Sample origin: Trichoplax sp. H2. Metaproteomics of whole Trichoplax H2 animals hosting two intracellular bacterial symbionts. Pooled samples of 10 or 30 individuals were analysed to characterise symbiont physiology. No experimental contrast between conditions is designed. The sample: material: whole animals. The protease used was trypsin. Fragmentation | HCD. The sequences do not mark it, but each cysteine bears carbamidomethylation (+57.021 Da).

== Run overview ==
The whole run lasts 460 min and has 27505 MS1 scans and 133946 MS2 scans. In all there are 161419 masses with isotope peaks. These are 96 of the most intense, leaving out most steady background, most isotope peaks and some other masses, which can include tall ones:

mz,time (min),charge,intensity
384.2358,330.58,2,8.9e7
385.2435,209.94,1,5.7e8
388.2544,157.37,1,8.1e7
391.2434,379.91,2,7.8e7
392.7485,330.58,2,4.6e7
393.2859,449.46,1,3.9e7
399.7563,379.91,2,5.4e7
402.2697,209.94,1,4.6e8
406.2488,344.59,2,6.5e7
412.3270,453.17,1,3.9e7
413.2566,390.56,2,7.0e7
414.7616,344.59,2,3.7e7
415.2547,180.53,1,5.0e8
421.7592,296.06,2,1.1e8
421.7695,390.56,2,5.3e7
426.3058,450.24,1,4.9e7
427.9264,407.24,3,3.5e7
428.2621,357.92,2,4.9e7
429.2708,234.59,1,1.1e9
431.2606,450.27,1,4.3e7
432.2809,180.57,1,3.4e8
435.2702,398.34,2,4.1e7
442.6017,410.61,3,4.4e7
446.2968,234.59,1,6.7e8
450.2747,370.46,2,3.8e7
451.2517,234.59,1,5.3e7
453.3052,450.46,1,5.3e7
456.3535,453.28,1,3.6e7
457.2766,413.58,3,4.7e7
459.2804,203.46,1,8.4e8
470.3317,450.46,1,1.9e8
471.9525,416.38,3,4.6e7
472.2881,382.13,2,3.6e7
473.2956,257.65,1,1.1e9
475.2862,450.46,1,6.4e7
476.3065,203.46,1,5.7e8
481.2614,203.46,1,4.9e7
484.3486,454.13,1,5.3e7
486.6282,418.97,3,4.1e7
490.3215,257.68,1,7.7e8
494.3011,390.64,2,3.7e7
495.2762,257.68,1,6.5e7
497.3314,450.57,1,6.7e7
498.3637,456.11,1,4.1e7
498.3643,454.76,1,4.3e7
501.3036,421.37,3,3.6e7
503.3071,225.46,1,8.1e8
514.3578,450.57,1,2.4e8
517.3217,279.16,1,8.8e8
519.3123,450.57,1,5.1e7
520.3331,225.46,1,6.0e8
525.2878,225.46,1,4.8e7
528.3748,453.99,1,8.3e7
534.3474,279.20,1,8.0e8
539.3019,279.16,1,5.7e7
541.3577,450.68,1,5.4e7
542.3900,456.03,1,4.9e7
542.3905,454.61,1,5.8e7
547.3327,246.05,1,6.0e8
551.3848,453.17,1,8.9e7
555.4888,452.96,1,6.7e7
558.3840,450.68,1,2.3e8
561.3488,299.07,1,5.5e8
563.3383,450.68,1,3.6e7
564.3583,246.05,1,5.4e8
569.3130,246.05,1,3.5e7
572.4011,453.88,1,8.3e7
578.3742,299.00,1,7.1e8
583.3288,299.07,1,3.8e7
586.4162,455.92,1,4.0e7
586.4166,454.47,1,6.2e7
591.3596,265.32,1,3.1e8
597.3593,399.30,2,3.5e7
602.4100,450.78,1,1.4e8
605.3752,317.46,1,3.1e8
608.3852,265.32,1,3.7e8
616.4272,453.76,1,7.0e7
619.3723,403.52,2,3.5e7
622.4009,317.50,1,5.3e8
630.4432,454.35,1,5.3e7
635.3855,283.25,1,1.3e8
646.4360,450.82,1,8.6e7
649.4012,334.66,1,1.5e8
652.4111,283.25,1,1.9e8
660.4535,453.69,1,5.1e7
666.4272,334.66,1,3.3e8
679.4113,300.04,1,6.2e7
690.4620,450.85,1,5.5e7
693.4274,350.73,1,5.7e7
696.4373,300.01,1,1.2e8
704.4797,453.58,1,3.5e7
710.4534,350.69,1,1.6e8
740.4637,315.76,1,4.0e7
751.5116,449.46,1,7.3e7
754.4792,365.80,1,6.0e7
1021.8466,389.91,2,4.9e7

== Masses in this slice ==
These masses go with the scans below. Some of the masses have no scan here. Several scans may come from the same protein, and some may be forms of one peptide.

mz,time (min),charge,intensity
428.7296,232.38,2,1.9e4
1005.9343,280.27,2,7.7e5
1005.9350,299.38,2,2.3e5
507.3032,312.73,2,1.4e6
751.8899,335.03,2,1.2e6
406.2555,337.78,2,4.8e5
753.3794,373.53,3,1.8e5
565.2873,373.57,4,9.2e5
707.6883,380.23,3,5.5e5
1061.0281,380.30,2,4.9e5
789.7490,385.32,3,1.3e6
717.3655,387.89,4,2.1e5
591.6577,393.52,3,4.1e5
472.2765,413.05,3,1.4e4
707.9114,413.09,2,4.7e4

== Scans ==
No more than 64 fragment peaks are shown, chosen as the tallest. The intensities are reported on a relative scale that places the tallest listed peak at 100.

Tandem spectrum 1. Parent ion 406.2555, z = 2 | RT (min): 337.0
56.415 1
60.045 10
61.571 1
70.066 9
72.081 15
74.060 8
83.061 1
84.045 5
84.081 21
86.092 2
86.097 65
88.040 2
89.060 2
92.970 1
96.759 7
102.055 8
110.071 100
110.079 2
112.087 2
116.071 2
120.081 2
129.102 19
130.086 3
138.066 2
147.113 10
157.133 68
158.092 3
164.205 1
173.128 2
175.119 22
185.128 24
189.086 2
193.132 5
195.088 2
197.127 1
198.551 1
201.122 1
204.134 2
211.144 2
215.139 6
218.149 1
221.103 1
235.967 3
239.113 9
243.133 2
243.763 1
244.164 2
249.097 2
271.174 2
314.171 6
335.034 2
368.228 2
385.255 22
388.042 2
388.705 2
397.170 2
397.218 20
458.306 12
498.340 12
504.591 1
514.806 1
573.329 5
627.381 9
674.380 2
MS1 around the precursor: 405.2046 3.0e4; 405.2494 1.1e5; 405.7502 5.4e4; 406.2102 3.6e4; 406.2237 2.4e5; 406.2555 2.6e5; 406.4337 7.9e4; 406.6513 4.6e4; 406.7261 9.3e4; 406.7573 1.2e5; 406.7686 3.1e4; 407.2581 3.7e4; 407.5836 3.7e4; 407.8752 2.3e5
Candidates, best first:
#1 IEALPIR 70%
#2 something else 30%
Explained peaks:
| m/z | ion |
|---|---|
| 175.119 | y_1 |
| 385.255 | y_3 |
| 498.340 | y_4 |
| 243.133 | b_2 |
| 314.171 | b_3 |
| 158.092 | y_1-NH3 |
| 271.174 | y_2-NH3 |
| 368.228 | y_3-NH3 |
| 215.139 | a_2 |
| 70.066 | imm(P) |
| 84.045 | imm(E-H2O) |
| 86.097 | imm(L/I) |
| 102.055 | imm(E) |
| 112.087 | imm(R-NH3) |

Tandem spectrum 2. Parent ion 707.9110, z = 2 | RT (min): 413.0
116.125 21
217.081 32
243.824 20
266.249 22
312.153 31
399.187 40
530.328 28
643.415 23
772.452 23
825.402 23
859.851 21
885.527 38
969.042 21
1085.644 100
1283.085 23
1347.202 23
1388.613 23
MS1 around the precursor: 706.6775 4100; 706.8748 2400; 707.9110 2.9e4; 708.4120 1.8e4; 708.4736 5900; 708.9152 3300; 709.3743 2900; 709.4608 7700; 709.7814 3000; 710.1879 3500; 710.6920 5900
Candidates, best first:
#1 DTISLLEILELR 99%
Explained peaks:
| m/z | ion |
|---|---|
| 530.328 | y_4 |
| 643.415 | y_5 |
| 772.452 | y_6 |
| 885.527 | y_7 |
| 1085.644 | y_9 |
| 217.081 | b_2 |
| 312.153 | b_3-H2O |
| 399.187 | b_4-H2O |

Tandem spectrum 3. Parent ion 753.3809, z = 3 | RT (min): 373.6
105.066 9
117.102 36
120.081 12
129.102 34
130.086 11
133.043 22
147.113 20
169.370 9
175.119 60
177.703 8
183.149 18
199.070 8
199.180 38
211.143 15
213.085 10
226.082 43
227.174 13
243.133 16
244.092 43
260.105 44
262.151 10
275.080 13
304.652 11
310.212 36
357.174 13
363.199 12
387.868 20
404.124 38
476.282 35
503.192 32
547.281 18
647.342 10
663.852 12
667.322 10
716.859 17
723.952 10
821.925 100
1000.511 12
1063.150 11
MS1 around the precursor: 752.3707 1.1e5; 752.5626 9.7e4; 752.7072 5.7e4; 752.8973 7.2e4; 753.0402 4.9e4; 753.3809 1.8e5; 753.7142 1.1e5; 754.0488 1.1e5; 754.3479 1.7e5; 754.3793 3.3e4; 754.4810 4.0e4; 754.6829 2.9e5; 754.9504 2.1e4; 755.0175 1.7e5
Candidates, best first:
#1 VCNEIPIVLCGNKVDEKDR 90%
Explained peaks:
| m/z | ion |
|---|---|
| 175.119 | y_1 |
| 547.281 | y_4 |
| 667.322 | y_11 2+ |
| 716.859 | y_12 2+ |
| 821.925 | y_14 2+ |
| 260.105 | b_2 |
| 503.192 | b_4 |
| 310.212 | internal-PIV |
| 357.174 | internal-NEI |
| 404.124 | internal-CNE |
| 133.043 | imm(C(cam)) |

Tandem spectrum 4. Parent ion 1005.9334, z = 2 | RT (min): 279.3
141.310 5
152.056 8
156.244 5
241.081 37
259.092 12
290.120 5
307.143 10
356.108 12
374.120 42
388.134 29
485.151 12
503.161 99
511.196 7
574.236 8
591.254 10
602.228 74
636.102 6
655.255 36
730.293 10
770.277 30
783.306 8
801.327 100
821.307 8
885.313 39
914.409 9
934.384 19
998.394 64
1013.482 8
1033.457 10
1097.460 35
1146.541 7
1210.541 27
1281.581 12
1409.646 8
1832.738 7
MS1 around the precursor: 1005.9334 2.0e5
Candidates, best first:
#1 YKSYDGSEIICCICDK 60%
#2 something else 40%
Explained peaks:
| m/z | ion |
|---|---|
| 1210.541 | y_9 |
| 801.327 | b_7 |
| 730.293 | b_12-NH3 2+ |

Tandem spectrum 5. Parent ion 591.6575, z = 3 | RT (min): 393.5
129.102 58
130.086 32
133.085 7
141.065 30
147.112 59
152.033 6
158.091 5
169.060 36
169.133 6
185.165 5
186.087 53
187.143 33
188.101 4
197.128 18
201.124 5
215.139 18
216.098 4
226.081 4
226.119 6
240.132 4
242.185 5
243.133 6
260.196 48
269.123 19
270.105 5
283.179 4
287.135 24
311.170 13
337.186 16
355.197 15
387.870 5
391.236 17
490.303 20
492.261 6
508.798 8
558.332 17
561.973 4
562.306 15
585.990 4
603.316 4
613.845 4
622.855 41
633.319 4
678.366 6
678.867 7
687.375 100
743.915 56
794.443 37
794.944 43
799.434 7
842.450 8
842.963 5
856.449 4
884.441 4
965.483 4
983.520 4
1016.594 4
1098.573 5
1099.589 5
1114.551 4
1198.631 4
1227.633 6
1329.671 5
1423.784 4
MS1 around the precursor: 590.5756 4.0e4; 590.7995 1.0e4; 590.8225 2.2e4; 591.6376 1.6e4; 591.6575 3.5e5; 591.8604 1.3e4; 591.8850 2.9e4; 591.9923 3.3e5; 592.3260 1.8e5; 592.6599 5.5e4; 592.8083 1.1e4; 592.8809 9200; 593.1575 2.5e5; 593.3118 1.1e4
Candidates, best first:
#1 ANTLEEVQRLEVMLK 99%
Explained peaks:
| m/z | ion |
|---|---|
| 147.112 | y_1 |
| 260.196 | y_2 |
| 391.236 | y_3 |
| 490.303 | y_4 |
| 1016.594 | y_8 |
| 508.798 | y_8 2+ |
| 558.332 | y_9 2+ |
| 622.855 | y_10 2+ |
| 687.375 | y_11 2+ |
| 743.915 | y_12 2+ |
| 794.443 | y_13 2+ |
| 186.087 | b_2 |
| 287.135 | b_3 |
| 129.102 | y_1-H2O |
| 130.086 | y_1-NH3 |
| 242.185 | y_2-H2O |
| 613.845 | y_10-H2O 2+ |
| 678.366 | y_11-H2O 2+ |
| 678.867 | y_11-NH3 2+ |
| 842.450 | y_14-H2O 2+ |
| 169.060 | b_2-NH3 |
| 269.123 | b_3-H2O |
| 270.105 | b_3-NH3 |
| 158.091 | a_2 |
| 187.143 | internal-TL-CO |
| 188.101 | internal-NT-CO |
| 197.128 | internal-TL-H2O |
| 215.139 | internal-TL |
| 216.098 | internal-NT |
| 243.133 | internal-LE |
| 794.944 | y_13 2+ 13C |

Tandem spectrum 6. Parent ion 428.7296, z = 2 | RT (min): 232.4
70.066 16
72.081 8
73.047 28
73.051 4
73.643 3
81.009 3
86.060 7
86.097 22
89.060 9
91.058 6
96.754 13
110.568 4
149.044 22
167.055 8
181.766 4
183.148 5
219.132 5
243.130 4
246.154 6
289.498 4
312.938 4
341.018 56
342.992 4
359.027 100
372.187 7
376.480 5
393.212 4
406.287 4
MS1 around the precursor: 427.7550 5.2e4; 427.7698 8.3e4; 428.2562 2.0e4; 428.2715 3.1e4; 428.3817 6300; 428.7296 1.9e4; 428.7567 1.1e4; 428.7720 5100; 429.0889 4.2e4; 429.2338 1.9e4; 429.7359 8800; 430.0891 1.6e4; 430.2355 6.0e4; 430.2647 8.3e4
Candidates, best first: no reliable match

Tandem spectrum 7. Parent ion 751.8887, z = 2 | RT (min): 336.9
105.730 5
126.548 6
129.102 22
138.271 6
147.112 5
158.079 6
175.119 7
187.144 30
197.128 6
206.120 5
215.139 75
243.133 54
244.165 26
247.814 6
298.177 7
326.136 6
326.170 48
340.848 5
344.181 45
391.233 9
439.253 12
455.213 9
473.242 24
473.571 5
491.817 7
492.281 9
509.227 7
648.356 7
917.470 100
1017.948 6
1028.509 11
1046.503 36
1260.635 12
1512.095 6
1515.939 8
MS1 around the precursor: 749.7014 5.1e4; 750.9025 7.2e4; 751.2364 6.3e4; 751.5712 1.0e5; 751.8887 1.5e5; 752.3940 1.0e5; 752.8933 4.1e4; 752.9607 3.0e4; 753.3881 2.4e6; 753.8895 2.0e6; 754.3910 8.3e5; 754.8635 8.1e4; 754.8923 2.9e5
Candidates, best first:
#1 IETIEPGDGVTFPK 99%
Explained peaks:
| m/z | ion |
|---|---|
| 147.112 | y_1 |
| 244.165 | y_2 |
| 391.233 | y_3 |
| 492.281 | y_4 |
| 917.470 | y_9 |
| 1046.503 | y_10 |
| 1260.635 | y_12 |
| 243.133 | b_2 |
| 344.181 | b_3 |
| 129.102 | y_1-H2O |
| 1028.509 | y_10-H2O |
| 326.170 | b_3-H2O |
| 439.253 | b_4-H2O |
| 215.139 | a_2 |

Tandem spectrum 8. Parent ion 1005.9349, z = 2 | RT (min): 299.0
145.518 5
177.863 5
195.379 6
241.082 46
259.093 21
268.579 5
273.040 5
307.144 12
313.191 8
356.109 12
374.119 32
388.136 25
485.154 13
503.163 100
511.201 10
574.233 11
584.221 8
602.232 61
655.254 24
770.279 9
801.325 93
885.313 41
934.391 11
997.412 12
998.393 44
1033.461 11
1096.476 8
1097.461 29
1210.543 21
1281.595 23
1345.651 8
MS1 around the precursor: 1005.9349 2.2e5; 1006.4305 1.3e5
Candidates, best first:
#1 YKSYDGSEIICCICDK 60%
#2 something else 40%
Explained peaks:
| m/z | ion |
|---|---|
| 1210.543 | y_9 |
| 801.325 | b_7 |
| 997.412 | precursor-NH3 2+ |

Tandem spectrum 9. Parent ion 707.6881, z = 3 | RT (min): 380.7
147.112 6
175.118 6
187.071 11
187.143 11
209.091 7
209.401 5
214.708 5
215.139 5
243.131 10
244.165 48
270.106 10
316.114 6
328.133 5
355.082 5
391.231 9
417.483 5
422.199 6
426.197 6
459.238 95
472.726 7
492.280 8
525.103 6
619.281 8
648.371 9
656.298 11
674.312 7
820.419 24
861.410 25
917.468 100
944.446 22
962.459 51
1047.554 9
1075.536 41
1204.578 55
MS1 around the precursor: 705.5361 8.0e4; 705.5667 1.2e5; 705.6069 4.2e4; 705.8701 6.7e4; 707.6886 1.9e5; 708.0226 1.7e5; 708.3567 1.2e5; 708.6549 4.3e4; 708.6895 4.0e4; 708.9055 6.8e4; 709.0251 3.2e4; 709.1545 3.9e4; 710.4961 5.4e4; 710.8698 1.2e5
Against scan 7, the neutral mass is about 618.28 Da heavier. Shared peaks include scan 7's y_1, y_2, y_3, y_4 and y_9. Moved by the same mass: that scan's b_2 to 861.410 (b_7 here), b_3 to 962.459 (b_8 here).
Candidates, best first:
#1 (+42.01)-SGEFRIETIEPGDGVTFPK 99%
Explained peaks:
| m/z | ion |
|---|---|
| 147.112 | y_1 |
| 244.165 | y_2 |
| 391.231 | y_3 |
| 492.280 | y_4 |
| 648.371 | y_6 |
| 820.419 | y_8 |
| 917.468 | y_9 |
| 459.238 | y_9 2+ |
| 187.071 | b_2 |
| 316.114 | b_3 |
| 619.281 | b_5 |
| 861.410 | b_7 |
| 962.459 | b_8 |
| 1075.536 | b_9 |
| 1204.578 | b_10 |
| 422.199 | b_7-H2O 2+ |
| 944.446 | b_8-H2O |
| 472.726 | b_8-H2O 2+ |
| 187.143 | internal-TI-CO |
| 215.139 | internal-TI |
| 243.131 | internal-IE |
| 270.106 | internal-PGD |
| 426.197 | internal-PGDGV |

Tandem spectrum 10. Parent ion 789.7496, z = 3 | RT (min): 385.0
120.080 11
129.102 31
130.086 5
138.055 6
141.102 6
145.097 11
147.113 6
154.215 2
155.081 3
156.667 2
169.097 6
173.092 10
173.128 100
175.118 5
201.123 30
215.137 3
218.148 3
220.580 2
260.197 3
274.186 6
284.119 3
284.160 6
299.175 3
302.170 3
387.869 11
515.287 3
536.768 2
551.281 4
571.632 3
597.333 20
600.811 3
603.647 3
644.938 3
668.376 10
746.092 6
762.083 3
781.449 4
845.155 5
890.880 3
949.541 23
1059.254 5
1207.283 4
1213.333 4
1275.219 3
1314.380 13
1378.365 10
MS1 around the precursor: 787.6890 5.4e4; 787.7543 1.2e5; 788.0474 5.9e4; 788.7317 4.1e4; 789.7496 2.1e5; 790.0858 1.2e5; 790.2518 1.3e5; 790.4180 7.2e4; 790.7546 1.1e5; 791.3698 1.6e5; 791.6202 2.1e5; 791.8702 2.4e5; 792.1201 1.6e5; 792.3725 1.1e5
Candidates, best first:
#1 KLTGDPNLDFVAM(+15.99)PALAPPEVR 90%
Explained peaks:
| m/z | ion |
|---|---|
| 175.118 | y_1 |
| 274.186 | y_2 |
| 597.333 | y_5 |
| 299.175 | y_5 2+ |
| 668.376 | y_6 |
| 781.449 | y_7 |
| 949.541 | y_9 |
| 515.287 | b_5 |
| 551.281 | b_10 2+ |
| 600.811 | b_11 2+ |
| 120.080 | imm(F) |

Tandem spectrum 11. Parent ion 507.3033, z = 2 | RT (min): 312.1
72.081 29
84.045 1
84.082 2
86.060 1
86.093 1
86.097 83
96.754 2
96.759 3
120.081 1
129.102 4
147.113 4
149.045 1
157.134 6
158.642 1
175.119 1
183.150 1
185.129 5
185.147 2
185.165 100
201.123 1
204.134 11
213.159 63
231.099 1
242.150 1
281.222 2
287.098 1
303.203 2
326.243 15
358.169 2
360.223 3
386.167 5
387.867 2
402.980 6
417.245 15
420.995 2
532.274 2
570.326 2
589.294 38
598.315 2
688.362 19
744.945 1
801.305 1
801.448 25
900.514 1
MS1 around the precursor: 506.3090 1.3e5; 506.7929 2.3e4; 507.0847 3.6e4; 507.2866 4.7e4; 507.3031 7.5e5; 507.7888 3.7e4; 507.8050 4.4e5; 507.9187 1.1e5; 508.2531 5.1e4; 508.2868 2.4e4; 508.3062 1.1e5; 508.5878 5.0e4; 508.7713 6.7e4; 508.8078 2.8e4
Candidates, best first:
#1 LVLVGDGGVGK 99%
Explained peaks:
| m/z | ion |
|---|---|
| 147.113 | y_1 |
| 204.134 | y_2 |
| 303.203 | y_3 |
| 360.223 | y_4 |
| 417.245 | y_5 |
| 532.274 | y_6 |
| 589.294 | y_7 |
| 688.362 | y_8 |
| 801.448 | y_9 |
| 900.514 | y_10 |
| 213.159 | b_2 |
| 326.243 | b_3 |
| 129.102 | y_1-H2O |
| 185.165 | a_2 |
| 287.098 | internal-GDGG |
| 72.081 | imm(V) |
| 84.082 | imm(K-NH3) |
| 86.097 | imm(L/I) |

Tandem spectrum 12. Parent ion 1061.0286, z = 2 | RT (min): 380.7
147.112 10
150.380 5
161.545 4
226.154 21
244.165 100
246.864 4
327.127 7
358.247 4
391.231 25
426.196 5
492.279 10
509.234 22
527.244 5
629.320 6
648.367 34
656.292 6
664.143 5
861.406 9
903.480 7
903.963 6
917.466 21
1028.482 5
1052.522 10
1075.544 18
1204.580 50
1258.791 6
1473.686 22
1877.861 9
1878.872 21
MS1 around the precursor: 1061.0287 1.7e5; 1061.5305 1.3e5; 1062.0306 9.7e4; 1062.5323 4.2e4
Same neutral mass as scan 9, at another charge and at about the same time. Recurring here: scan 9's b_9, b_10, y_1, y_2, y_3, y_4, y_6 and y_9.
Candidates, best first:
#1 (+42.01)-SGEFRIETIEPGDGVTFPK 99%
Explained peaks:
| m/z | ion |
|---|---|
| 147.112 | y_1 |
| 244.165 | y_2 |
| 391.231 | y_3 |
| 492.279 | y_4 |
| 648.367 | y_6 |
| 917.466 | y_9 |
| 903.480 | y_16 2+ |
| 861.406 | b_7 |
| 1075.544 | b_9 |
| 1204.580 | b_10 |
| 1473.686 | b_13 |
| 1877.861 | b_17 |
| 226.154 | y_2-H2O |
| 1028.482 | y_10-H2O |
| 1052.522 | precursor-NH3 2+ |
| 327.127 | internal-PGDG |
| 426.196 | internal-PGDGV |
| 527.244 | internal-PGDGVT |

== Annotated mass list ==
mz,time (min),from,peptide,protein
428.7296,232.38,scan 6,unknown,-
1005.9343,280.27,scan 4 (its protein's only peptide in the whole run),YKSYDGSEIICCICDK (uncertain),"C2H2-type domain-containing protein (B3RTL6), if the peptide is right (rests on one peptide)"
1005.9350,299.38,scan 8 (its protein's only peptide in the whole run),YKSYDGSEIICCICDK (uncertain),"C2H2-type domain-containing protein (B3RTL6), if the peptide is right (rests on one peptide)"
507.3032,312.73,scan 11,LVLVGDGGVGK,GTP-binding nuclear protein (B3S4L7)
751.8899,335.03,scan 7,IETIEPGDGVTFPK,peptidylprolyl isomerase (B3S1U6)
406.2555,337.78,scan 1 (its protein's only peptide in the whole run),IEALPIR (uncertain),"Deacetylase sirtuin-type domain-containing protein (B3RLQ5), if the peptide is right (rests on one peptide)"
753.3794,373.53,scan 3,VCNEIPIVLCGNKVDEKDR,GTP-binding nuclear protein (B3S4L7)
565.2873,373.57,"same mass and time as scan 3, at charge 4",VCNEIPIVLCGNKVDEKDR,GTP-binding nuclear protein (B3S4L7)
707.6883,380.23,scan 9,(+42.01)-SGEFRIETIEPGDGVTFPK,peptidylprolyl isomerase (B3S1U6)
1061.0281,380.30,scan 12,(+42.01)-SGEFRIETIEPGDGVTFPK,peptidylprolyl isomerase (B3S1U6)
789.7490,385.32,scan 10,KLTGDPNLDFVAM(+15.99)PALAPPEVR,GTP-binding nuclear protein (B3S4L7)
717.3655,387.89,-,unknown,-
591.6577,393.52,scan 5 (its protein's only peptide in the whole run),ANTLEEVQRLEVMLK,U2A'/phosphoprotein 32 family A C-terminal domain-containing protein (B3S3U5) (rests on one peptide)
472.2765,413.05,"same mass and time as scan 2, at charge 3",DTISLLEILELR,protein-tyrosine-phosphatase (B3S630)
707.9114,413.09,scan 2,DTISLLEILELR,protein-tyrosine-phosphatase (B3S630)

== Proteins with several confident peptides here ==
- Scans 3, 10 and 11: 3 peptides of GTP-binding nuclear protein (TRIADDRAFT_50649, B3S4L7, Trichoplax adhaerens). These scans cover residues 17-27, 115-133 and 171-192 of its 220 residues.
- Scans 7, 9 and 12: 2 peptides of peptidylprolyl isomerase (TRIADDRAFT_50462, B3S1U6, Trichoplax adhaerens). These scans cover residues 2-20 of its 113 residues.